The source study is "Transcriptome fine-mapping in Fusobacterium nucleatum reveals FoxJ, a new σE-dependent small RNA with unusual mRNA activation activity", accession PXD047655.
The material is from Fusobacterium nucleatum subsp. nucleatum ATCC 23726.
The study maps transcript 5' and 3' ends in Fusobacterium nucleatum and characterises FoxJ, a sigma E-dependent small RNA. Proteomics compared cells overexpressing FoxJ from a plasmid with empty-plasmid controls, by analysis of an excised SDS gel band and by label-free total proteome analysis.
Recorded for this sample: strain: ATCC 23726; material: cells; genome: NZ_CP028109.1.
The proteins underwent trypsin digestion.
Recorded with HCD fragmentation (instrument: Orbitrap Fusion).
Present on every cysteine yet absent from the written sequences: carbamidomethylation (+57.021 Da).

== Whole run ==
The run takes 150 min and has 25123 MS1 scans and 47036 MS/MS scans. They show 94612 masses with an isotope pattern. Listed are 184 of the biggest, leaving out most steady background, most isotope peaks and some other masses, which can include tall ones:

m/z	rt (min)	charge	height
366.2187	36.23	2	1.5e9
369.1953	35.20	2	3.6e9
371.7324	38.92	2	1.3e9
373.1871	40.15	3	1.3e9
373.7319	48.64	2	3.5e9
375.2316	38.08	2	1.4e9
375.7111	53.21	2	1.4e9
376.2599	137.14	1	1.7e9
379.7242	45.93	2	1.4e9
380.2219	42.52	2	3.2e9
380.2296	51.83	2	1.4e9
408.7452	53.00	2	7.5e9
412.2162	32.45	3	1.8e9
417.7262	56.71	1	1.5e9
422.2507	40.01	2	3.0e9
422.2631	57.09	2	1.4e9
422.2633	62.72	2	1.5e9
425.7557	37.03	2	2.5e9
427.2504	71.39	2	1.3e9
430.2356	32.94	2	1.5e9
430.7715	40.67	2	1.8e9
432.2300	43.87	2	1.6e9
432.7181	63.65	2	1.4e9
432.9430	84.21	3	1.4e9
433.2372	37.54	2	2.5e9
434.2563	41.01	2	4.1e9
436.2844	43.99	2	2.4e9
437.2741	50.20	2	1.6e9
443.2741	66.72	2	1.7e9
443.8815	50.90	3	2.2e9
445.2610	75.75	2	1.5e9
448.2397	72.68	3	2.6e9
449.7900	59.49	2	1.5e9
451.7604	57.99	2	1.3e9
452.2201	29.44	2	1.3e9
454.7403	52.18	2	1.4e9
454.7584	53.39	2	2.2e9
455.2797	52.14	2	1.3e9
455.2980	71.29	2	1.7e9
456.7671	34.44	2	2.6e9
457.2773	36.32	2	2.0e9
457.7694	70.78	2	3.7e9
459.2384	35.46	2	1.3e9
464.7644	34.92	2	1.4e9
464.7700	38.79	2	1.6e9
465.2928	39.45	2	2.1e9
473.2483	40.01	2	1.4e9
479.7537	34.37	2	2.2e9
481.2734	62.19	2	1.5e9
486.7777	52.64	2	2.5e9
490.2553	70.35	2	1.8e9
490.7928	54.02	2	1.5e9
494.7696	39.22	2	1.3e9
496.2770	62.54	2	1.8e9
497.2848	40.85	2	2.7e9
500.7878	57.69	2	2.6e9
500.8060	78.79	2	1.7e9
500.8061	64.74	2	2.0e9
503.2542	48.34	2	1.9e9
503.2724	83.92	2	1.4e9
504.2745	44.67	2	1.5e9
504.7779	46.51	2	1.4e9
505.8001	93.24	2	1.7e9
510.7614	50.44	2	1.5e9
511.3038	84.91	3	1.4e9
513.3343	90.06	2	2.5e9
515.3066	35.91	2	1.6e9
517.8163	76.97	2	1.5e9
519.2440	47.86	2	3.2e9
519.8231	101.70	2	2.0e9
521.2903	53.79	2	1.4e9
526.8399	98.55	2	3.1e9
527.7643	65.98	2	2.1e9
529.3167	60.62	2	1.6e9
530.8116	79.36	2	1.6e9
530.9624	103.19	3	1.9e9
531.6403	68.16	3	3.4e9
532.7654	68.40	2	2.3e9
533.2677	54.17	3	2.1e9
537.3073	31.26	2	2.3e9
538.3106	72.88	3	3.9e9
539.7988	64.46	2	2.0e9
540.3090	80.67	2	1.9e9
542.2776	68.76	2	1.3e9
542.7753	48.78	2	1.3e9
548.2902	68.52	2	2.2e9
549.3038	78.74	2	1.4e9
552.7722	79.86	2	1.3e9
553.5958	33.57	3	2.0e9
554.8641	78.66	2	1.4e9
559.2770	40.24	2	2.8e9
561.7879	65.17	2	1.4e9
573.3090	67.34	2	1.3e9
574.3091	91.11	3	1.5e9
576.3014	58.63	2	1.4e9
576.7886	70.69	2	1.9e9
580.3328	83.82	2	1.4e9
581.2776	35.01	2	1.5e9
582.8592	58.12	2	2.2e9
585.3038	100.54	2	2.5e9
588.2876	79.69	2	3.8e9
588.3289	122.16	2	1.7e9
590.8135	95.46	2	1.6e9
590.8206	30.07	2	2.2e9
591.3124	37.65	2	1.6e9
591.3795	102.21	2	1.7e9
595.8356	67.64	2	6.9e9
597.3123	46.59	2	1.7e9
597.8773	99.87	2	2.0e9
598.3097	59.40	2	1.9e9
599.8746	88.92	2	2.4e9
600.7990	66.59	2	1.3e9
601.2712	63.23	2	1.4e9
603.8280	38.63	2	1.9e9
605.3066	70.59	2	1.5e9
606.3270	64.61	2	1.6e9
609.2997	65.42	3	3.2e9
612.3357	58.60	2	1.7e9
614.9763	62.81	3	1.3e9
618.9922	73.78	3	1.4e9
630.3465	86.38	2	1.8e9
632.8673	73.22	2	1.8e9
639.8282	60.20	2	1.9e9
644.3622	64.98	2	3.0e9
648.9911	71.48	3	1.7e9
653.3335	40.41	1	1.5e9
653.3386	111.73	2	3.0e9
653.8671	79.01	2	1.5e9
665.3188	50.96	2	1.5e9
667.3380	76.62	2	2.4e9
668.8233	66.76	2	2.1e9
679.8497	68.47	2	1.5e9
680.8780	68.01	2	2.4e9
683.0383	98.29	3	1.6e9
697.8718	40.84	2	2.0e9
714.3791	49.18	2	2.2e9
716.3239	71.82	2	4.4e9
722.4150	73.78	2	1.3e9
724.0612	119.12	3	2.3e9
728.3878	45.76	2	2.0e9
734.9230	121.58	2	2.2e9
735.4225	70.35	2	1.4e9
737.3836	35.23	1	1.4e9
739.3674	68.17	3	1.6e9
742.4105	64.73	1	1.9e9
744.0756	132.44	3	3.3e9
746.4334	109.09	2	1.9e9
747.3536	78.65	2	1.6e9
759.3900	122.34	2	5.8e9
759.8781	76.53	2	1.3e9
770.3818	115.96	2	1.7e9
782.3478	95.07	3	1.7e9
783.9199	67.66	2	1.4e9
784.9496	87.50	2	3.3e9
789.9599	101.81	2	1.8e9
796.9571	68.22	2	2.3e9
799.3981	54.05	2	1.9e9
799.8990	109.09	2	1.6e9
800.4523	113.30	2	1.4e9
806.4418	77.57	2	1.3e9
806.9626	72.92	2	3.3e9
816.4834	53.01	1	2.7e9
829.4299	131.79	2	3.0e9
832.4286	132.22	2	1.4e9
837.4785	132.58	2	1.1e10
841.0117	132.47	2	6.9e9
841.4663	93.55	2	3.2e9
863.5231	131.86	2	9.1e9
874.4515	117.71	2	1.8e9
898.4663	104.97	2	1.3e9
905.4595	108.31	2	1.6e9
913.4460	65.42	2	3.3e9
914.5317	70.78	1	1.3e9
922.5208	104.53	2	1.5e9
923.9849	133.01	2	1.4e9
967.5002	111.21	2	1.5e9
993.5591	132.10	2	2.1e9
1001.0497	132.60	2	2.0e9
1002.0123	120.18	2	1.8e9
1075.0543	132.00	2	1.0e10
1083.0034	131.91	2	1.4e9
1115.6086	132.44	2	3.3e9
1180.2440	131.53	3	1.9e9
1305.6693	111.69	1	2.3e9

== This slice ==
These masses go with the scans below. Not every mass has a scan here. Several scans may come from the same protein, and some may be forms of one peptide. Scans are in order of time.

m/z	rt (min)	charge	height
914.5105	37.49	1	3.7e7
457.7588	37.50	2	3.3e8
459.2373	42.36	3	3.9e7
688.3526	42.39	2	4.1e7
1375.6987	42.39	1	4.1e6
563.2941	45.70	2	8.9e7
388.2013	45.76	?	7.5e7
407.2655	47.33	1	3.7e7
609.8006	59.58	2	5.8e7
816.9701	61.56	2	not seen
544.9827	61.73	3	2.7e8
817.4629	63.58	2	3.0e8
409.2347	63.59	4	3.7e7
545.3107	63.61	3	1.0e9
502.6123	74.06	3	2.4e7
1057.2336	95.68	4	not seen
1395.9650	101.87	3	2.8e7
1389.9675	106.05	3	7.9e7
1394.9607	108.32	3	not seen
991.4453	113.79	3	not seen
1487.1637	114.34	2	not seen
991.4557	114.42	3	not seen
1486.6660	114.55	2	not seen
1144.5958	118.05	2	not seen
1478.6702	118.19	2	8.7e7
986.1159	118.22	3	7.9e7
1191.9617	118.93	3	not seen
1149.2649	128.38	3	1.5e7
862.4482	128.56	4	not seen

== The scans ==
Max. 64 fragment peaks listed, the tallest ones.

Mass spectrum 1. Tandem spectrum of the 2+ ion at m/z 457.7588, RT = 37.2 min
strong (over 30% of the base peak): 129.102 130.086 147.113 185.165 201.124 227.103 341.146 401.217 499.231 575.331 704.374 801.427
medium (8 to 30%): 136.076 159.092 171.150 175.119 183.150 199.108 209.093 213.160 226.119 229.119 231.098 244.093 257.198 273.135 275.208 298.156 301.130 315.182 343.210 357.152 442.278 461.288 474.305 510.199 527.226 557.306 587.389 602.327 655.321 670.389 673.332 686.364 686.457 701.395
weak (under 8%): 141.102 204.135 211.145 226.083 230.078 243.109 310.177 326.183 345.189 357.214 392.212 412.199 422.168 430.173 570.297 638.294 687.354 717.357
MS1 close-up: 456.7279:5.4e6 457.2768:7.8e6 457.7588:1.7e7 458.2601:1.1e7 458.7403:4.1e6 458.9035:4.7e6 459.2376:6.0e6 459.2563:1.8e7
Fragment annotation: 129.102 -> y1-H2O; 130.086 -> y1-NH3; 147.113 -> y1; 159.092 -> immonium W; 183.150 -> a2; 211.145 -> b2; 257.198 -> y2-H2O; 275.208 -> y2; 341.146 -> PEN internal; 392.212 -> y6-H2O²⁺; 401.217 -> y6²⁺; 430.173 -> ENW internal; 461.288 -> y3; 527.226 -> PENW internal; 575.331 -> y4; 655.321 -> PENWK internal; 686.364 -> y5-H2O; 687.354 -> y5-NH3; 704.374 -> y5; 801.427 -> y6
Proposed peptides:
1) LPENWKK (0.99)
From: Formate acetyltransferase (pflB, D5RDZ7)

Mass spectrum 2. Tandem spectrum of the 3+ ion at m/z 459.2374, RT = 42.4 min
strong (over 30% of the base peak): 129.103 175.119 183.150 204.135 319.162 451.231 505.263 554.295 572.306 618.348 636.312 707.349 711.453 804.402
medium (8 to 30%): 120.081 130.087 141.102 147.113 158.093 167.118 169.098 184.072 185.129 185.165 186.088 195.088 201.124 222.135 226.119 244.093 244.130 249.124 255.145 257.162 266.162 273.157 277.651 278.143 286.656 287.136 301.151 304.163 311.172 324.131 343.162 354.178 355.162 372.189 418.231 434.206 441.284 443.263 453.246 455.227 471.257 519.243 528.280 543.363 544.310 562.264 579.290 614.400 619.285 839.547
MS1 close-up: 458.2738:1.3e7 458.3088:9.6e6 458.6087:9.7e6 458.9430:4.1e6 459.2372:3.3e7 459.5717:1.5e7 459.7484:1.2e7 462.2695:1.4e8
Fragment annotation: 120.081 -> immonium F; 141.102 -> PA-CO internal; 158.093 -> y1-NH3; 169.098 -> PA internal; 175.119 -> y1; 186.088 -> GQ internal; 201.124 -> VT internal; 226.119 -> y3²⁺; 244.093 -> DQ internal; 244.130 -> b2; 277.651 -> b5-H2O²⁺; 278.143 -> b5-NH3²⁺; 286.656 -> b5²⁺; 287.136 -> y2-NH3; 304.163 -> y2; 343.162 -> DQV internal; 354.178 -> y6²⁺; 355.162 -> b3-NH3; 372.189 -> b3; 434.206 -> y3-NH3; 443.263 -> a4; 451.231 -> y3; 453.246 -> b4-H2O; 471.257 -> b4; 544.310 -> a5; 554.295 -> b5-H2O; 562.264 -> y4-NH3; 572.306 -> b5; 579.290 -> y4; 619.285 -> y5-NH3; 636.312 -> y5; 707.349 -> y6; 804.402 -> y7
Proposed peptides:
1) KDQVTPAGQFER (0.99)
From: Formate acetyltransferase (pflB, D5RDZ7)
Another precursor seems to contribute: GSGVISVDGK, charge 2, m/z 459.75; its peaks: 147.113 -> y1; 204.135 -> y2; 301.151 -> b4; 319.162 -> y3; 418.231 -> y4; 505.263 -> y5; 618.348 -> y6

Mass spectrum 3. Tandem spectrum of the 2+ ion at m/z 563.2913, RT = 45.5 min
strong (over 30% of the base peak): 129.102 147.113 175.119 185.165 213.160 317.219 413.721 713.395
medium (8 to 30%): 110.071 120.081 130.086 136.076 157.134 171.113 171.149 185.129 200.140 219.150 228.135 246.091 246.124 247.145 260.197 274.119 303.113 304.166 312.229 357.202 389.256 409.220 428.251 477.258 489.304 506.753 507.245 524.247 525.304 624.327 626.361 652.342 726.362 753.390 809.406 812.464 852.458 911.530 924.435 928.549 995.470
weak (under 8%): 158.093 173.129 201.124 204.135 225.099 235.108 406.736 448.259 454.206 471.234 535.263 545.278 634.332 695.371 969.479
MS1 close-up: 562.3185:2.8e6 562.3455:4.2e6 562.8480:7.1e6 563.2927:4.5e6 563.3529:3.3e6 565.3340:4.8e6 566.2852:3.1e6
Fragment annotation: 136.076 -> immonium Y; 158.093 -> y1-NH3; 175.119 -> y1; 246.124 -> a2; 274.119 -> b2; 409.220 -> y3; 524.247 -> y4; 652.342 -> y5; 753.390 -> y6; 852.458 -> y7
Proposed peptides:
1) SWVTKN[+0.9840]AYR (0.99)
From: Formate acetyltransferase (pflB, D5RDZ7)

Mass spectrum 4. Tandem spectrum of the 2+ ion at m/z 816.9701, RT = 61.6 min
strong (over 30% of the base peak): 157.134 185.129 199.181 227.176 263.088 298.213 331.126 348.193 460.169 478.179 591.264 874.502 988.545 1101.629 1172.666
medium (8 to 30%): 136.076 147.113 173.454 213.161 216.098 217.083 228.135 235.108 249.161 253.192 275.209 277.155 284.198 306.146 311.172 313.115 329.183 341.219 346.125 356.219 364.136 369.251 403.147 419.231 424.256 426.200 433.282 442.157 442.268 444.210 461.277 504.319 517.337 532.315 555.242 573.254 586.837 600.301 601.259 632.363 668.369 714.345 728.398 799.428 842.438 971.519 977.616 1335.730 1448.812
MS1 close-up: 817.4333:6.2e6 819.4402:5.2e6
Fragment annotation: 136.076 -> immonium Y; 147.113 -> y1; 157.134 -> a2; 185.129 -> b2; 275.209 -> y2; 298.213 -> b3; 348.193 -> LYA internal; 433.282 -> a4; 461.277 -> b4; 504.319 -> a5; 517.337 -> y4; 532.315 -> b5; 586.837 -> y11²⁺; 632.363 -> y5; 668.369 -> y12²⁺; 874.502 -> y8; 971.519 -> y9-NH3; 988.545 -> y9; 1101.629 -> y10; 1172.666 -> y11; 1335.730 -> y12; 1448.812 -> y13
Proposed peptides:
1) ALLYAINGGKDELKK (0.50)
2) ALLYAINGGKDEIKK (0.50)
I/L variants: identical fragment masses.
From: Formate acetyltransferase (pflB, D5RDZ7)

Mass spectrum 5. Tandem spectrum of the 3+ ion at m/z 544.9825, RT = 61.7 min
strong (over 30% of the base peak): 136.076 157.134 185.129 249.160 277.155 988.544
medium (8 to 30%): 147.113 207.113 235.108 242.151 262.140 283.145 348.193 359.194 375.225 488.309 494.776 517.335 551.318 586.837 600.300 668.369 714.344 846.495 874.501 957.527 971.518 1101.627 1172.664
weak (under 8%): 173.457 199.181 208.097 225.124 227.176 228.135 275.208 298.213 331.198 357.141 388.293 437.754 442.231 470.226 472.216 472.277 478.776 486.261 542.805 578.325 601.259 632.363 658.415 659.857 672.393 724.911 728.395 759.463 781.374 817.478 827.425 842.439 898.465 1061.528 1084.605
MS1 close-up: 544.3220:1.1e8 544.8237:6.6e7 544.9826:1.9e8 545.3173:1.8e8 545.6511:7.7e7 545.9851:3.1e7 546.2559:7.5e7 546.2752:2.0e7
Fragment annotation: 136.076 -> immonium Y; 147.113 -> y1; 157.134 -> a2; 185.129 -> b2; 199.181 -> LL-CO internal; 207.113 -> YA-CO internal; 227.176 -> LL internal; 228.135 -> IN internal; 235.108 -> YA internal; 249.160 -> LY-CO internal; 275.208 -> y2; 277.155 -> LY internal; 298.213 -> b3; 348.193 -> LYA internal; 388.293 -> y3; 437.754 -> y8²⁺; 486.261 -> y9-NH3²⁺; 494.776 -> y9²⁺; 517.335 -> y4; 542.805 -> y10-NH3²⁺; 551.318 -> y10²⁺; 578.325 -> y11-NH3²⁺; 586.837 -> y11²⁺; 632.363 -> y5; 659.857 -> y12-NH3²⁺; 668.369 -> y12²⁺; 724.911 -> y13²⁺; 817.478 -> y7; 874.501 -> y8; 971.518 -> y9-NH3; 988.544 -> y9; 1084.605 -> y10-NH3; 1101.627 -> y10; 1172.664 -> y11
Proposed peptides:
1) ALLYAINGGKDELKK (0.50)
2) ALLYAINGGKDEIKK (0.50)
I/L variants: identical fragment masses.
From: Formate acetyltransferase (pflB, D5RDZ7)

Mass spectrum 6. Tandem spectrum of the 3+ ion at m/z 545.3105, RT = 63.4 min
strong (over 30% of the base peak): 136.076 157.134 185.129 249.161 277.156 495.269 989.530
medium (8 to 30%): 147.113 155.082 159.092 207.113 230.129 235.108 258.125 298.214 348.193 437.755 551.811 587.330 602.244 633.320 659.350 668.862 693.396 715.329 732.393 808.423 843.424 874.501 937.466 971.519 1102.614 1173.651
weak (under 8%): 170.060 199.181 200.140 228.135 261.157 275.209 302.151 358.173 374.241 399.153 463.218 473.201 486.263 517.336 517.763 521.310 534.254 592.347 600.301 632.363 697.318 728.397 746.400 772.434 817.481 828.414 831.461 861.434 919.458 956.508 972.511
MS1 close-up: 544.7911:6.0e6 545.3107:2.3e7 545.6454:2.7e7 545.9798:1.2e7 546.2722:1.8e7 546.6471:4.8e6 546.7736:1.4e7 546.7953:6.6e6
Fragment annotation: 136.076 -> immonium Y; 147.113 -> y1; 157.134 -> a2; 185.129 -> b2; 207.113 -> YA-CO internal; 235.108 -> YA internal; 249.161 -> LY-CO internal; 275.209 -> y2; 277.156 -> LY internal; 298.214 -> b3; 348.193 -> LYA internal; 358.173 -> N[+0.9840]GGK internal; 437.755 -> y8²⁺; 463.218 -> YAIN[+0.9840] internal; 486.263 -> y9-H2O²⁺; 495.269 -> y9²⁺; 517.336 -> y4; 551.811 -> y10²⁺; 587.330 -> y11²⁺; 632.363 -> y5; 668.862 -> y12²⁺; 817.481 -> y7; 874.501 -> y8; 971.519 -> y9-H2O; 972.511 -> y9-NH3; 989.530 -> y9; 1102.614 -> y10; 1173.651 -> y11
Proposed peptides:
1) ALLYAIN[+0.9840]GGKDELKK (0.50)
2) ALLYAIN[+0.9840]GGKDEIKK (0.50)
I/L variants: identical fragment masses.
From: Formate acetyltransferase (pflB, D5RDZ7)

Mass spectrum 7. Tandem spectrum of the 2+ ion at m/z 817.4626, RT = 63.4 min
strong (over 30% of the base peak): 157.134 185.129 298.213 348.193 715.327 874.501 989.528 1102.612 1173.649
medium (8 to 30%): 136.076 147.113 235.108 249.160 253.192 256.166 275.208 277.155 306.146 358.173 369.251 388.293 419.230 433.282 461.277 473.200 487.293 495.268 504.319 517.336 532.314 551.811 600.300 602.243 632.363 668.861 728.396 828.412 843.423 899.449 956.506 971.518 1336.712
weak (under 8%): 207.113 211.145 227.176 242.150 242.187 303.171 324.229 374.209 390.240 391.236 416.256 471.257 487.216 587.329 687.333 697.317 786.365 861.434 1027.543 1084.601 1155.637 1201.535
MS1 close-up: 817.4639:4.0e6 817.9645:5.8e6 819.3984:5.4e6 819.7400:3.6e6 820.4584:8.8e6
Fragment annotation: 136.076 -> immonium Y; 147.113 -> y1; 157.134 -> a2; 185.129 -> b2; 207.113 -> YA-CO internal; 227.176 -> LL internal; 235.108 -> YA internal; 242.187 -> LK internal; 249.160 -> LY-CO internal; 275.208 -> y2; 277.155 -> LY internal; 298.213 -> b3; 348.193 -> LYA internal; 358.173 -> N[+0.9840]GGK internal; 388.293 -> y3; 390.240 -> LLY internal; 433.282 -> a4; 461.277 -> b4; 495.268 -> y9²⁺; 504.319 -> a5; 517.336 -> y4; 532.314 -> b5; 551.811 -> y10²⁺; 587.329 -> y11²⁺; 632.363 -> y5; 668.861 -> y12²⁺; 874.501 -> y8; 971.518 -> y9-H2O; 989.528 -> y9; 1084.601 -> y10-H2O; 1102.612 -> y10; 1155.637 -> y11-H2O; 1173.649 -> y11; 1336.712 -> y12
Proposed peptides:
1) ALLYAIN[+0.9840]GGKDELKK (0.50)
2) ALLYAIN[+0.9840]GGKDEIKK (0.50)
I/L variants: identical fragment masses.
From: Formate acetyltransferase (pflB, D5RDZ7)

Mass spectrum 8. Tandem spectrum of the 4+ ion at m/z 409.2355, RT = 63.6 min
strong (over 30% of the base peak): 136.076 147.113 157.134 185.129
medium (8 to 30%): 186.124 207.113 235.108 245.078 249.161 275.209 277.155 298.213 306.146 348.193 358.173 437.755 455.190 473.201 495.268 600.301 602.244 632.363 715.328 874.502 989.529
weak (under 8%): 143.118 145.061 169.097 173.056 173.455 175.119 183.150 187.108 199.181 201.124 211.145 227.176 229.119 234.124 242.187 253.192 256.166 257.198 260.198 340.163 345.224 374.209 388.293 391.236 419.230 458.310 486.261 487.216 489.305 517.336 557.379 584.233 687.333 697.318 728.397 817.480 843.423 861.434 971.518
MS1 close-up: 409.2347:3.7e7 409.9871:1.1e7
Fragment annotation: 136.076 -> immonium Y; 145.061 -> N[+0.9840]G-CO internal; 147.113 -> y1; 157.134 -> a2; 173.056 -> N[+0.9840]G internal; 185.129 -> b2; 186.124 -> GK internal; 199.181 -> LL-CO internal; 201.124 -> IN[+0.9840]-CO internal; 207.113 -> YA-CO internal; 227.176 -> LL internal; 229.119 -> IN[+0.9840] internal; 235.108 -> YA internal; 242.187 -> LK internal; 245.078 -> DE internal; 249.161 -> LY-CO internal; 257.198 -> y2-H2O; 275.209 -> y2; 277.155 -> LY internal; 298.213 -> b3; 348.193 -> LYA internal; 358.173 -> N[+0.9840]GGK internal; 388.293 -> y3; 437.755 -> y8²⁺; 486.261 -> y9-H2O²⁺; 495.268 -> y9²⁺; 517.336 -> y4; 632.363 -> y5; 817.480 -> y7; 874.502 -> y8; 971.518 -> y9-H2O; 989.529 -> y9
Proposed peptides:
1) ALLYAIN[+0.9840]GGKDELKK (0.90)
From: Formate acetyltransferase (pflB, D5RDZ7)

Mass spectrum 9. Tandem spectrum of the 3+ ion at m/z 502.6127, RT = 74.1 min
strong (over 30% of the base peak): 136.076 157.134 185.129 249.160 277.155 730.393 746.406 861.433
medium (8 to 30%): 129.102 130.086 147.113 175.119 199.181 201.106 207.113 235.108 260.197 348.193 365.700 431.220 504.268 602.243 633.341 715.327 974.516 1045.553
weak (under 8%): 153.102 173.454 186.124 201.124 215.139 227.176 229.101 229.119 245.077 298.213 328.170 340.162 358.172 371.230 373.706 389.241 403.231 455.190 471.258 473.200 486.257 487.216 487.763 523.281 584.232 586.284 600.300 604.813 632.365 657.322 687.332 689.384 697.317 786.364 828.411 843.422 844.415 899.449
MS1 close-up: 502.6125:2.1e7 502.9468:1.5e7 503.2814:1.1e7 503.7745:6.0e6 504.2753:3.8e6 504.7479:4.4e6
Fragment annotation: 129.102 -> y1-H2O; 130.086 -> y1-NH3; 136.076 -> immonium Y; 147.113 -> y1; 157.134 -> a2; 185.129 -> b2; 186.124 -> GK internal; 199.181 -> LL-CO internal; 201.124 -> IN[+0.9840]-CO internal; 207.113 -> YA-CO internal; 227.176 -> LL internal; 229.119 -> IN[+0.9840] internal; 235.108 -> YA internal; 245.077 -> DE internal; 249.160 -> LY-CO internal; 260.197 -> y2; 277.155 -> LY internal; 298.213 -> b3; 348.193 -> LYA internal; 358.172 -> N[+0.9840]GGK internal; 371.230 -> y3-H2O; 373.706 -> y7²⁺; 389.241 -> y3; 431.220 -> y8²⁺; 486.257 -> y4-H2O; 487.763 -> y9²⁺; 504.268 -> y4; 523.281 -> y10²⁺; 604.813 -> y11²⁺; 632.365 -> y5; 689.384 -> y6; 746.406 -> y7; 843.422 -> y8-H2O; 861.433 -> y8; 974.516 -> y9; 1045.553 -> y10
Proposed peptides:
1) ALLYAIN[+0.9840]GGKDELK (0.50)
2) ALLYAIN[+0.9840]GGKDEIK (0.50)
I/L variants: identical fragment masses.
From: Formate acetyltransferase (pflB, D5RDZ7)

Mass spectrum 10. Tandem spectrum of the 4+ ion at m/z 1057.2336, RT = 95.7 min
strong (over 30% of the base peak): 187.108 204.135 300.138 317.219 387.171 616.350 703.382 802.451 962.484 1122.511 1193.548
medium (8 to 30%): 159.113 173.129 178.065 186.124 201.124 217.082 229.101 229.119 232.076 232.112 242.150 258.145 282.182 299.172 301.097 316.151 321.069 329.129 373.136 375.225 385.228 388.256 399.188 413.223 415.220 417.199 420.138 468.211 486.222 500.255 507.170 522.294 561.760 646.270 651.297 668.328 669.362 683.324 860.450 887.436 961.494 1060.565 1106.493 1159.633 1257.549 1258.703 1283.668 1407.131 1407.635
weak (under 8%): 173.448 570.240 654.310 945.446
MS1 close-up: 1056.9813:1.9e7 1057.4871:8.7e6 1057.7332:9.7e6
Fragment annotation: none made
Proposed peptides: no reliable match

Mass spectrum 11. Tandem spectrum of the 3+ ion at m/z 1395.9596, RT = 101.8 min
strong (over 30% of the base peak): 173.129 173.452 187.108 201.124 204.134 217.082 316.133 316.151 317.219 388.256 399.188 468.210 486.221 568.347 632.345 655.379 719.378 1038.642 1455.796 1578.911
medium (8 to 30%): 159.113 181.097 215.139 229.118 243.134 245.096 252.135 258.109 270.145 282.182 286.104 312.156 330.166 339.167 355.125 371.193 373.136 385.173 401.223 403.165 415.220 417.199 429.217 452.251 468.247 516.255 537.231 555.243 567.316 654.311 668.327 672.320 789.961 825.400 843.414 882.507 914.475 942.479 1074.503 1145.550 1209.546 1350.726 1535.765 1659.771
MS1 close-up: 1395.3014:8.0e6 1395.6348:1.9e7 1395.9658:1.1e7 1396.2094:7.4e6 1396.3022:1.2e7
Fragment annotation: 159.113 -> y3²⁺; 187.108 -> b2; 204.134 -> y2; 282.182 -> b3-H2O; 312.156 -> IDT-H2O internal; 316.133 -> PM[+15.9949]A internal; 316.151 -> SID internal; 317.219 -> y3; 330.166 -> IDT internal; 388.256 -> y4; 403.165 -> SPM[+15.9949]A internal; 415.220 -> b4; 417.199 -> SIDT internal; 429.217 -> PM[+15.9949]AI internal; 568.347 -> y6-CH4SO; 632.345 -> y6; 655.379 -> y7-CH4SO; 672.320 -> b7-H2O; 719.378 -> y7; 914.475 -> y9-CH4SO; 1074.503 -> y10-CH4SO; 1145.550 -> y11-CH4SO; 1209.546 -> y11
Proposed peptides:
1) VSIDTSSLQYEN[+0.9840]DDIMRPQFGEDYGIACCVSPM[+15.9949]AIGK isolated at M+2 (0.30)
2) VSIDTSSLQ[+0.9840]YENDDIMRPQFGEDYGIACCVSPM[+15.9949]AIGK isolated at M+2 (0.10)
3) VSIDTSSLQYENDDIMRPQFGEDYGIACCVSPM[+15.9949]AIGK isolated at M+3 (0.10)
4) VSIDTSSLQYENDDIMRPQ[+0.9840]FGEDYGIACCVSPM[+15.9949]AIGK isolated at M+2 (0.10)
Deamidation and a 13C precursor both add about 1 Da.
From: Formate acetyltransferase (pflB, D5RDZ7), if the peptide is right

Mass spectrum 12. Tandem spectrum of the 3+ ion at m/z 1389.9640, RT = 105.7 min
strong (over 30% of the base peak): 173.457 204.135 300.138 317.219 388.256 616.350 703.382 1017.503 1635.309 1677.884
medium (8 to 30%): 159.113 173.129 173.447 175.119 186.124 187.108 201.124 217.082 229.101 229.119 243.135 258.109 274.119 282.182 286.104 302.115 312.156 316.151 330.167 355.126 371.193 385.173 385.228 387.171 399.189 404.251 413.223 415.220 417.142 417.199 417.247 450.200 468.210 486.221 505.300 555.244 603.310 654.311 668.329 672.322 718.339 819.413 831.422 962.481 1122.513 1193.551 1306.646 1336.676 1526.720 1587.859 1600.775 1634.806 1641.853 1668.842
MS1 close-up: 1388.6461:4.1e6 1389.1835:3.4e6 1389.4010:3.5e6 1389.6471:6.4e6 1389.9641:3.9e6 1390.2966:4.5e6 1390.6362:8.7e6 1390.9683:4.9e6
Fragment annotation: 159.113 -> y3²⁺; 186.124 -> y2-H2O; 187.108 -> b2; 204.135 -> y2; 282.182 -> b3-H2O; 300.138 -> PMA internal; 312.156 -> IDT-H2O internal; 316.151 -> SID internal; 317.219 -> y3; 330.167 -> IDT internal; 387.171 -> SPMA internal; 388.256 -> y4; 413.223 -> PMAI internal; 415.220 -> b4; 417.199 -> SIDT internal; 616.350 -> y6; 672.322 -> b7-H2O; 703.382 -> y7; 962.481 -> y9; 1122.513 -> y10; 1193.551 -> y11; 1306.646 -> y12; 1526.720 -> y14
Proposed peptides:
1) VSIDTSSLQYEN[+0.9840]DDIMRPQFGEDYGIACCVSPMAIGK (0.40)
2) VSIDTSSLQYENDDIMRPQFGEDYGIACCVSPMAIGK isolated at M+1 (0.40)
From: Formate acetyltransferase (pflB, D5RDZ7), if the peptide is right

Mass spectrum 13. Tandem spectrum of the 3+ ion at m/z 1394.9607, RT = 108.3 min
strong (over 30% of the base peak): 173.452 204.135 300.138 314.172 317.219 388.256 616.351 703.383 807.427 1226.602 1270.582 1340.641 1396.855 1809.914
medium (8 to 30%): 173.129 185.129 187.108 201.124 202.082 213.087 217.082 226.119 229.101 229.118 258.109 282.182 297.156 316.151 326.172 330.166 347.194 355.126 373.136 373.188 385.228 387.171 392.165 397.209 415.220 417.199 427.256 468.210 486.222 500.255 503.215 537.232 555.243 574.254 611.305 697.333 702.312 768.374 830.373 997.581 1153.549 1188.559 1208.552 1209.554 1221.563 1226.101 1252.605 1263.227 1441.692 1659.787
Fragment annotation: 187.108 -> b2; 204.135 -> y2; 282.182 -> b3-H2O; 317.219 -> y3; 388.256 -> y4; 397.209 -> b4-H2O; 415.220 -> b4; 616.351 -> y6; 703.383 -> y7
Proposed peptides:
1) VSIDTSSLQYENDDIM[+15.9949]RPQFGEDYGIACCVSPMAIGK (0.60)
From: Formate acetyltransferase (pflB, D5RDZ7), if the peptide is right

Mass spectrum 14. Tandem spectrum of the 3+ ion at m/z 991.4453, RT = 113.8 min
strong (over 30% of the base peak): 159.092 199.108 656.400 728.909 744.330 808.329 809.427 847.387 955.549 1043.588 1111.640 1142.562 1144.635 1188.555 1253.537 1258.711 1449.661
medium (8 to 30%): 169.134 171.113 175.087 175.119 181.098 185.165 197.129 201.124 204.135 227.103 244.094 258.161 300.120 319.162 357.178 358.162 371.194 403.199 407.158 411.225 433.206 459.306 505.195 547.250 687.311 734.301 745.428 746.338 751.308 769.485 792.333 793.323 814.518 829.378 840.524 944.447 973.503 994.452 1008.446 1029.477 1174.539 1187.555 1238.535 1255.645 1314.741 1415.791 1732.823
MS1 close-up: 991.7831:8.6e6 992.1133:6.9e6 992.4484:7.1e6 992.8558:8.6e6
Fragment annotation: 159.092 -> immonium W; 171.113 -> a2; 181.098 -> b2-H2O; 199.108 -> b2; 204.135 -> y2; 319.162 -> y3; 357.178 -> DQL internal; 407.158 -> YDQ internal; 433.206 -> y4; 505.195 -> PEYD internal; 547.250 -> y5; 687.311 -> y7-CH4SO; 734.301 -> b6; 744.330 -> y8-CH4SO; 746.338 -> PEYDQL internal; 751.308 -> y7; 808.329 -> y8; 829.378 -> b7-H2O; 847.387 -> b7; 944.447 -> y10-CH4SO; 994.452 -> b8; 1008.446 -> y10; 1174.539 -> y12-CH4SO; 1238.535 -> y12; 1253.537 -> b11; 1449.661 -> b13
Proposed peptides:
1) TPEYDQLFSGDPVWVTESIGGM[+15.9949]NNDGK (0.99)
From: Formate acetyltransferase (pflB, D5RDZ7)

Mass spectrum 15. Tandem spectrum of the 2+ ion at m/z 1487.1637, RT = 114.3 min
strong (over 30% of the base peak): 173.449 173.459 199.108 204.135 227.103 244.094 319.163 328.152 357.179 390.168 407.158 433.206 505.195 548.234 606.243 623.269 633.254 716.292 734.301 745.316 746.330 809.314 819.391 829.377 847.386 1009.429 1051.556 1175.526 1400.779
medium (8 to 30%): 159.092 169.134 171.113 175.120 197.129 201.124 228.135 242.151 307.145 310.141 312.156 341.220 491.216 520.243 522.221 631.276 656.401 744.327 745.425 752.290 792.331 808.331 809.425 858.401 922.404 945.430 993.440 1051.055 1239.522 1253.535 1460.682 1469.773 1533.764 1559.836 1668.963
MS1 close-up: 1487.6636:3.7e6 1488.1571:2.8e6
Relative to scan 14, this peptide measures about 1.00 Da heavier. Shared peaks include that scan's b2, b6, b7, b11, y2, y3 and y4. Shifted by that mass: scan 14's y7 to 752.290, y8 to 809.314, y10 to 1009.429, y12 to 1239.522.
Fragment annotation: 159.092 -> immonium W; 171.113 -> a2; 199.108 -> b2; 204.135 -> y2; 228.135 -> IGG internal; 310.141 -> b3-H2O; 312.156 -> DPV internal; 319.163 -> y3; 328.152 -> b3; 357.179 -> DQL internal; 390.168 -> PEY internal; 407.158 -> YDQ internal; 433.206 -> y4; 491.216 -> b4; 505.195 -> PEYD internal; 520.243 -> YDQL internal; 548.234 -> y5; 606.243 -> b5; 633.254 -> PEYDQ internal; 716.292 -> b6-H2O; 734.301 -> b6; 745.316 -> y8-CH4SO; 752.290 -> y7; 809.314 -> y8; 819.391 -> a7; 829.377 -> b7-H2O; 847.386 -> b7; 858.401 -> y9-CH4SO; 922.404 -> y9; 945.430 -> y10-CH4SO; 1009.429 -> y10; 1175.526 -> y12-CH4SO; 1239.522 -> y12; 1253.535 -> b11
Proposed peptides:
1) TPEYDQLFSGDPVWVTESIGGM[+15.9949]N[+0.9840]NDGK (0.80)
2) TPEYDQLFSGDPVWVTESIGGM[+15.9949]NN[+0.9840]DGK (0.15)
These differ only in where the modification sits.
From: Formate acetyltransferase (pflB, D5RDZ7)

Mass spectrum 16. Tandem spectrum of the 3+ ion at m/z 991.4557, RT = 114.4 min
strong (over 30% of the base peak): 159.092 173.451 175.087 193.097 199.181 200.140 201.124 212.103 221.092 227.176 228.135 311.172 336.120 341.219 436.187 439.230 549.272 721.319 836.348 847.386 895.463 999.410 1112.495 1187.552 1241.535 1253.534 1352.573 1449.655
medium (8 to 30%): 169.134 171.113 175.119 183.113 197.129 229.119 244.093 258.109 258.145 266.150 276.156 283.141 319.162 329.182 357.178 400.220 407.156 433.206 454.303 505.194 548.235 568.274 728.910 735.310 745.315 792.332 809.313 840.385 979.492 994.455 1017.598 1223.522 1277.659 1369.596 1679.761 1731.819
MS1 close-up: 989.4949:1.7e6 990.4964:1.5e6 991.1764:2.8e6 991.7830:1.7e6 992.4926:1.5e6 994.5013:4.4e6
The same precursor as scan 14. A modification may sit on another residue here, which would move the fragments between the two sites. Shared peaks include that scan's b7, b8, b11, b13, y3 and y4.
Fragment annotation: 159.092 -> immonium W; 171.113 -> a2; 319.162 -> y3; 433.206 -> y4; 735.310 -> y7; 792.332 -> y8; 847.386 -> b7; 994.455 -> b8; 1253.534 -> b11; 1449.655 -> b13
Proposed peptides:
1) TPEYDQLFSGDPVW[+15.9949]VTESIGGMNNDGK (0.70)
2) TPEYDQLFSGDPVWVTESIGGM[+15.9949]NNDGK (0.20)
These differ only in where the modification sits.
From: Formate acetyltransferase (pflB, D5RDZ7)

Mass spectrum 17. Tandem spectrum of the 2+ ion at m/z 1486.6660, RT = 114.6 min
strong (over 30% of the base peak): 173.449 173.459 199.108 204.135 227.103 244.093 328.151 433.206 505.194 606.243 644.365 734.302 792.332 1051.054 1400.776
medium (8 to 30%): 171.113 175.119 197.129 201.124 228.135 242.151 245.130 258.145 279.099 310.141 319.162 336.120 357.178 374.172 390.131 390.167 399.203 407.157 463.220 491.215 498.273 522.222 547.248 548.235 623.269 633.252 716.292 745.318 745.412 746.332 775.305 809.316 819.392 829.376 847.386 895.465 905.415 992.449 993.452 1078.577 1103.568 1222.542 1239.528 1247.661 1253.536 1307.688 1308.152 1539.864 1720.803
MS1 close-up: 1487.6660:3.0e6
Same neutral mass as scan 14, in a different charge state. A modification may sit on another residue here, which would move the fragments between the two sites. Recurring here: that scan's b2, b6, b7, b11, y2, y3, y4 and y5.
Fragment annotation: 171.113 -> a2; 199.108 -> b2; 204.135 -> y2; 228.135 -> IGG internal; 258.145 -> SIG internal; 310.141 -> b3-H2O; 319.162 -> y3; 328.151 -> b3; 357.178 -> DQL internal; 390.167 -> PEY internal; 399.203 -> PVW[+15.9949] internal; 407.157 -> YDQ internal; 433.206 -> y4; 463.220 -> a4; 491.215 -> b4; 498.273 -> PVW[+15.9949]V internal; 505.194 -> PEYD internal; 547.248 -> y5; 606.243 -> b5; 633.252 -> PEYDQ internal; 716.292 -> b6-H2O; 734.302 -> b6; 775.305 -> y8-NH3; 792.332 -> y8; 819.392 -> a7; 829.376 -> b7-H2O; 847.386 -> b7; 905.415 -> y9; 992.449 -> y10; 1222.542 -> y12; 1253.536 -> b11
Proposed peptides:
1) TPEYDQLFSGDPVW[+15.9949]VTESIGGMNNDGK (0.90)
2) TPEYDQLFSGDP[+15.9949]VWVTESIGGMNNDGK (0.10)
These differ only in where the modification sits.
From: Formate acetyltransferase (pflB, D5RDZ7)

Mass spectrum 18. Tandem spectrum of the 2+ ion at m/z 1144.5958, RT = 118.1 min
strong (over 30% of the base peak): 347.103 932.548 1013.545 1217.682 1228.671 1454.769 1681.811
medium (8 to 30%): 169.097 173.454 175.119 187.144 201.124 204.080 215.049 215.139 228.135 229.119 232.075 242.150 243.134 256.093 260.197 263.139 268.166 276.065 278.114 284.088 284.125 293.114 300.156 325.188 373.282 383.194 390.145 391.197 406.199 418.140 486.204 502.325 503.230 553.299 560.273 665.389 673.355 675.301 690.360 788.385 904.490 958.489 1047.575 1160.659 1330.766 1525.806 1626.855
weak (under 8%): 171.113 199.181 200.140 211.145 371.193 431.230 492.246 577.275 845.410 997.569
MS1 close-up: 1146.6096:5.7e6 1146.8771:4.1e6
Fragment annotation: 175.119 -> y1; 187.144 -> a2; 215.139 -> b2; 325.188 -> PNL internal; 391.197 -> y3; 492.246 -> b4; 577.275 -> y4; 690.360 -> y5; 904.490 -> y7; 1228.671 -> y10; 1454.769 -> y12; 1525.806 -> y13; 1626.855 -> y14
Proposed peptides:
1) TLYNLGTAPEPNLTILWSER (0.99)
From: Formate acetyltransferase (pflB, D5RDZ7)

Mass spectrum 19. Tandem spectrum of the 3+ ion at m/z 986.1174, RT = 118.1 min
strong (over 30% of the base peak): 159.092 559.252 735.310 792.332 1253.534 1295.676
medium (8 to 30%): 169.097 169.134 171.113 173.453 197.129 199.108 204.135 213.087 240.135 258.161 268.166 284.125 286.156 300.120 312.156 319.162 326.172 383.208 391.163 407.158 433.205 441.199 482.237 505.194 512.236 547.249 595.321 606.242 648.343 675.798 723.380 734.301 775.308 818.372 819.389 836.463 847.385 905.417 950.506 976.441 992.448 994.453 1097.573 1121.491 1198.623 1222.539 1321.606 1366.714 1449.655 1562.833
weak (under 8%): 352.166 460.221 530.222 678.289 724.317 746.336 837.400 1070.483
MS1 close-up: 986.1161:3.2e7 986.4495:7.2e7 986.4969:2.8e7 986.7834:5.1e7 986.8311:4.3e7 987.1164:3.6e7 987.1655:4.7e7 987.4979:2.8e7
Relative to scan 14, this peptide measures about 15.98 Da lighter. Shared peaks include that scan's b7, b8, b11, b13, y2, y3, y4 and y5. Moved by the same mass: that scan's y7 to 735.310, y8 to 792.332, y10 to 992.448, y12 to 1222.539.
Fragment annotation: 159.092 -> immonium W; 169.134 -> PV-CO internal; 171.113 -> a2; 197.129 -> PV internal; 199.108 -> b2; 204.135 -> y2; 213.087 -> DP internal; 258.161 -> VW-CO internal; 286.156 -> VW internal; 312.156 -> DPV internal; 319.162 -> y3; 383.208 -> PVW internal; 407.158 -> YDQ internal; 433.205 -> y4; 505.194 -> PEYD internal; 530.222 -> y5-NH3; 547.249 -> y5; 606.242 -> b5; 678.289 -> y6; 734.301 -> b6; 735.310 -> y7; 746.336 -> PEYDQL internal; 775.308 -> y8-NH3; 792.332 -> y8; 819.389 -> a7; 847.385 -> b7; 905.417 -> y9; 976.441 -> b8-H2O; 992.448 -> y10; 994.453 -> b8; 1121.491 -> y11; 1222.539 -> y12; 1253.534 -> b11; 1321.606 -> y13; 1449.655 -> b13
Proposed peptides:
1) TPEYDQLFSGDPVWVTESIGGMNNDGK (0.99)
From: Formate acetyltransferase (pflB, D5RDZ7)
Another precursor seems to contribute: GFDPAAPDVEAPDLPVAPTFNIQLGSYR, charge 3, m/z 986.49; its peaks: 482.237 -> y4; 559.252 -> b6; 595.321 -> y5; 723.380 -> y6; 836.463 -> y7; 950.506 -> y8; 1070.483 -> b11; 1097.573 -> y9; 1198.623 -> y10; 1295.676 -> y11; 1366.714 -> y12; 1562.833 -> y14

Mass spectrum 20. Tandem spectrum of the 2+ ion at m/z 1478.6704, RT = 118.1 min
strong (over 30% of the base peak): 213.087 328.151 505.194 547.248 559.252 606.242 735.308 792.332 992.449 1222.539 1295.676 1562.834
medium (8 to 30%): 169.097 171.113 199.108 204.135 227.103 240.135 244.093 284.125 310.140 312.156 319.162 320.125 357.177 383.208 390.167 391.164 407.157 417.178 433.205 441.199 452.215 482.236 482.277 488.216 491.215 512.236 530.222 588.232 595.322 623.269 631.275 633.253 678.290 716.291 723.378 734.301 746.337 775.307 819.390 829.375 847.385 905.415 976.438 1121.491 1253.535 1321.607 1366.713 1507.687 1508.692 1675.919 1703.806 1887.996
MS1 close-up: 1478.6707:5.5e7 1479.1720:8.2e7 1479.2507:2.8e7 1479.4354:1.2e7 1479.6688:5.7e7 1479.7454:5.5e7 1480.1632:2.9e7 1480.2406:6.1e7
Same neutral mass as scan 19, in a different charge state and at about the same time. Shared peaks include scan 19's y6, y7, y8, y9, y10, y11, y12 and y13.
Fragment annotation: 171.113 -> a2; 199.108 -> b2; 204.135 -> y2; 213.087 -> DP internal; 227.103 -> PE internal; 244.093 -> DQ internal; 310.140 -> b3-H2O; 312.156 -> DPV internal; 319.162 -> y3; 328.151 -> b3; 357.177 -> DQL internal; 383.208 -> PVW internal; 390.167 -> PEY internal; 407.157 -> YDQ internal; 433.205 -> y4; 482.277 -> PVWV internal; 491.215 -> b4; 505.194 -> PEYD internal; 530.222 -> y5-NH3; 547.248 -> y5; 588.232 -> b5-H2O; 606.242 -> b5; 633.253 -> PEYDQ internal; 678.290 -> y6; 716.291 -> b6-H2O; 734.301 -> b6; 735.308 -> y7; 746.337 -> PEYDQL internal; 775.307 -> y8-NH3; 792.332 -> y8; 819.390 -> a7; 829.375 -> b7-H2O; 847.385 -> b7; 905.415 -> y9; 976.438 -> b8-H2O; 992.449 -> y10; 1121.491 -> y11; 1222.539 -> y12; 1253.535 -> b11; 1321.607 -> y13; 1507.687 -> y14; 1508.692 -> y14 iso1; 1703.806 -> y16
Proposed peptides:
1) TPEYDQLFSGDPVWVTESIGGMNNDGK (0.99)
From: Formate acetyltransferase (pflB, D5RDZ7)
Another precursor seems to contribute: GFDPAAPDVEAPDLPVAPTFNIQLGSYR, charge 2, m/z 1479.24; its peaks: 320.125 -> b3; 417.178 -> b4; 482.236 -> y4; 488.216 -> b5; 559.252 -> b6; 595.322 -> y5; 723.378 -> y6; 1295.676 -> y11; 1366.713 -> y12; 1562.834 -> y14; 1675.919 -> y15; 1887.996 -> y17

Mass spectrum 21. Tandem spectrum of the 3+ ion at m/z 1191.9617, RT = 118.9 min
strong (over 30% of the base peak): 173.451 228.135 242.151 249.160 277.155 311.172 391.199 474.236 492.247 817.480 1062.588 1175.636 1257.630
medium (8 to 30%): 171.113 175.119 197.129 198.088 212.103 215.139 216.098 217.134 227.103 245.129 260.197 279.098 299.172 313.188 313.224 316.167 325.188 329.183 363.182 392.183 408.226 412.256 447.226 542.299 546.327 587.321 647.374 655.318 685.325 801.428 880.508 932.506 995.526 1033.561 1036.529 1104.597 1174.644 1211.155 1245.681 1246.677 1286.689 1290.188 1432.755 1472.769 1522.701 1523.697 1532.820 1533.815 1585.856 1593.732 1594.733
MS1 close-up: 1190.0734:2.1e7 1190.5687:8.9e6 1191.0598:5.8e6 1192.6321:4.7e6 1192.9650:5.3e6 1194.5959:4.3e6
Fragment annotation: 249.160 -> a2; 277.155 -> b2; 311.172 -> LNT-H2O internal; 325.188 -> PNL internal; 329.183 -> LNT internal; 391.199 -> b3; 474.236 -> b4-H2O; 492.247 -> b4; 587.321 -> b5-H2O; 655.318 -> PENWK internal; 801.428 -> y6; 995.526 -> b8; 1062.588 -> y17²⁺; 1175.636 -> y19²⁺; 1211.155 -> y20²⁺; 1286.689 -> y10; 1290.188 -> y22²⁺; 1472.769 -> y11; 1532.820 -> y26-H2O²⁺; 1585.856 -> y12
Proposed peptides:
1) YLNTLYNLGTAPEPNLTILWSERLPENWKK (0.90)
From: Formate acetyltransferase (pflB, D5RDZ7)

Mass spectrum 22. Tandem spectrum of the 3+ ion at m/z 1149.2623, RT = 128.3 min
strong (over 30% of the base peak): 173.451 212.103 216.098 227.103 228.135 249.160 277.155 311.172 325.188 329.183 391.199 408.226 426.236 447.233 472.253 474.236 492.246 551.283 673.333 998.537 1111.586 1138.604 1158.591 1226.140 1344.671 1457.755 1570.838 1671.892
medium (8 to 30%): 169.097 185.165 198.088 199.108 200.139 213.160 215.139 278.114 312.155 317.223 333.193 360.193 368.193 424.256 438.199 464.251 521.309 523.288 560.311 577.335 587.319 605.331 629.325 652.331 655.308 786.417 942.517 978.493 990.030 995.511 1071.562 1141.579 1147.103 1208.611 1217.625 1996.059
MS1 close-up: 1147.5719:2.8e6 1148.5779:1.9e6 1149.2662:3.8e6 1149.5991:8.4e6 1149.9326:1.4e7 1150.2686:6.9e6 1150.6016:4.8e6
Against scan 21, the neutral mass is about 128.10 Da lighter. Recurring here: scan 21's b2, b3 and b4. Shifted by that mass, divided by the ion's charge: that scan's y6 to 673.333 (y5 here), y10 to 1158.591 (y9 here), y11 to 1344.671 (y10 here), y12 to 1457.755 (y11 here), y17²⁺ to 998.537 (y16²⁺ here).
Fragment annotation: 169.097 -> AP internal; 198.088 -> NT-H2O internal; 199.108 -> PE-CO internal; 200.139 -> LN-CO internal; 212.103 -> PN internal; 215.139 -> TL internal; 216.098 -> NT internal; 227.103 -> PE internal; 228.135 -> LN internal; 249.160 -> a2; 277.155 -> b2; 278.114 -> YN internal; 311.172 -> LNT-H2O internal; 325.188 -> PNL internal; 329.183 -> LNT internal; 333.193 -> y2; 391.199 -> b3; 426.236 -> PNLT internal; 438.199 -> PEPN internal; 447.233 -> y3; 464.251 -> a4; 474.236 -> b4-H2O; 492.246 -> b4; 551.283 -> PEPNL internal; 577.335 -> a5; 587.319 -> b5-H2O; 605.331 -> b5; 652.331 -> PEPNLT internal; 673.333 -> y5; 786.417 -> y6; 942.517 -> y7; 978.493 -> b8-NH3; 990.030 -> y16-NH3²⁺; 998.537 -> y16²⁺; 1071.562 -> y8; 1111.586 -> y18²⁺; 1147.103 -> y19²⁺; 1158.591 -> y9; 1217.625 -> y21-NH3²⁺; 1226.140 -> y21²⁺; 1344.671 -> y10; 1457.755 -> y11; 1570.838 -> y12; 1671.892 -> y13; 1996.059 -> y16
Proposed peptides:
1) YLNTLYNLGTAPEPNLTILWSERLPENWK (0.99)
From: Formate acetyltransferase (pflB, D5RDZ7)

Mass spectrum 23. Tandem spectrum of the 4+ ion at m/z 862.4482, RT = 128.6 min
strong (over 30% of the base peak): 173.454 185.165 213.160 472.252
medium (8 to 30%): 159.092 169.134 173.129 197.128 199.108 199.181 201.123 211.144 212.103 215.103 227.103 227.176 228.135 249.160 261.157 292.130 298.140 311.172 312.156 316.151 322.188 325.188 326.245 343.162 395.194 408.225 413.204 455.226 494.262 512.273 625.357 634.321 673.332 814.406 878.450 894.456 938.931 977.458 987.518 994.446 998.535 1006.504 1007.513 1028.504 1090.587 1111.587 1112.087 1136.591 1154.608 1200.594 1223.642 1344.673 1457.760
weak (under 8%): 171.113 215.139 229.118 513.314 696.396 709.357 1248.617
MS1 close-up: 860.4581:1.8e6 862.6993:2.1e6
Fragment annotation: 185.165 -> a2; 213.160 -> b2; 261.157 -> y2; 298.140 -> VDT-H2O internal; 312.156 -> PVD internal; 316.151 -> VDT internal; 325.188 -> NIP internal; 326.245 -> b3; 343.162 -> NDI internal; 413.204 -> PVDT internal; 455.226 -> y4-NH3; 472.252 -> y4; 512.273 -> PVDTV internal; 625.357 -> PVDTVI internal; 814.406 -> y7; 1028.504 -> y9
Proposed peptides:
1) IVLPVDTVIASEFKNDIEFSTVDVDNIPNNK isolated at M+1 (0.90)
From: Phosphoglycerate kinase (pgk, Q8RFN7)

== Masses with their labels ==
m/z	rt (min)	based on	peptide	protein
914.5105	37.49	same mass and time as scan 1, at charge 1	LPENWKK	pflB
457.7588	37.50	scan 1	LPENWKK	pflB
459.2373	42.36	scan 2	KDQVTPAGQFER	pflB
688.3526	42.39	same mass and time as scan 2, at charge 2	KDQVTPAGQFER	pflB
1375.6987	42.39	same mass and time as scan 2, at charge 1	KDQVTPAGQFER	pflB
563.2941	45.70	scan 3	SWVTKN[+0.9840]AYR	pflB
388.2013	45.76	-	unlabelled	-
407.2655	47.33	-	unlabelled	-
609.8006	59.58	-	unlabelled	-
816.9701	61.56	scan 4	ALLYAINGGKDELKK (I or L uncertain)	pflB
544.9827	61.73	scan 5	ALLYAINGGKDELKK (I or L uncertain)	pflB
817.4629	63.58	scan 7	ALLYAIN[+0.9840]GGKDELKK (I or L uncertain)	pflB
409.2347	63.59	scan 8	ALLYAIN[+0.9840]GGKDELKK	pflB
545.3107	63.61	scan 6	ALLYAIN[+0.9840]GGKDELKK (I or L uncertain)	pflB
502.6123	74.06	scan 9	ALLYAIN[+0.9840]GGKDELK (I or L uncertain)	pflB
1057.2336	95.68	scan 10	unlabelled	-
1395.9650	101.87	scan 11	VSIDTSSLQYEN[+0.9840]DDIMRPQFGEDYGIACCVSPM[+15.9949]AIGK isolated at M+2 (only a guess)	pflB, if the peptide is right
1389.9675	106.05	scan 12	VSIDTSSLQYEN[+0.9840]DDIMRPQFGEDYGIACCVSPMAIGK (only a guess)	pflB, if the peptide is right
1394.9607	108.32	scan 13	VSIDTSSLQYENDDIM[+15.9949]RPQFGEDYGIACCVSPMAIGK (uncertain)	pflB, if the peptide is right
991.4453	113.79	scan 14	TPEYDQLFSGDPVWVTESIGGM[+15.9949]NNDGK	pflB
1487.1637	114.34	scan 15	TPEYDQLFSGDPVWVTESIGGM[+15.9949]N[+0.9840]NDGK (site uncertain)	pflB
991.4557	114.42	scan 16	TPEYDQLFSGDPVW[+15.9949]VTESIGGMNNDGK (site uncertain)	pflB
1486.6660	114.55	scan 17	TPEYDQLFSGDPVW[+15.9949]VTESIGGMNNDGK (site uncertain)	pflB
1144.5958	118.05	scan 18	TLYNLGTAPEPNLTILWSER	pflB
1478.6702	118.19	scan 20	TPEYDQLFSGDPVWVTESIGGMNNDGK	pflB
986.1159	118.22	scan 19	TPEYDQLFSGDPVWVTESIGGMNNDGK	pflB
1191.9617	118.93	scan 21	YLNTLYNLGTAPEPNLTILWSERLPENWKK	pflB
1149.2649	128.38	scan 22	YLNTLYNLGTAPEPNLTILWSERLPENWK	pflB
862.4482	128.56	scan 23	IVLPVDTVIASEFKNDIEFSTVDVDNIPNNK isolated at M+1	pgk

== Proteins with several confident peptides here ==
- Scans 1, 2, 3, 4, 5, 6, 7, 8, 9, 14, 15, 16, 17, 18, 19, 20, 21 and 22: 9 peptides of Formate acetyltransferase (pflB, D5RDZ7). These scans cover residues 308-373 and 428-453 of its 743 residues. Scans 11, 12 and 13 may belong here too.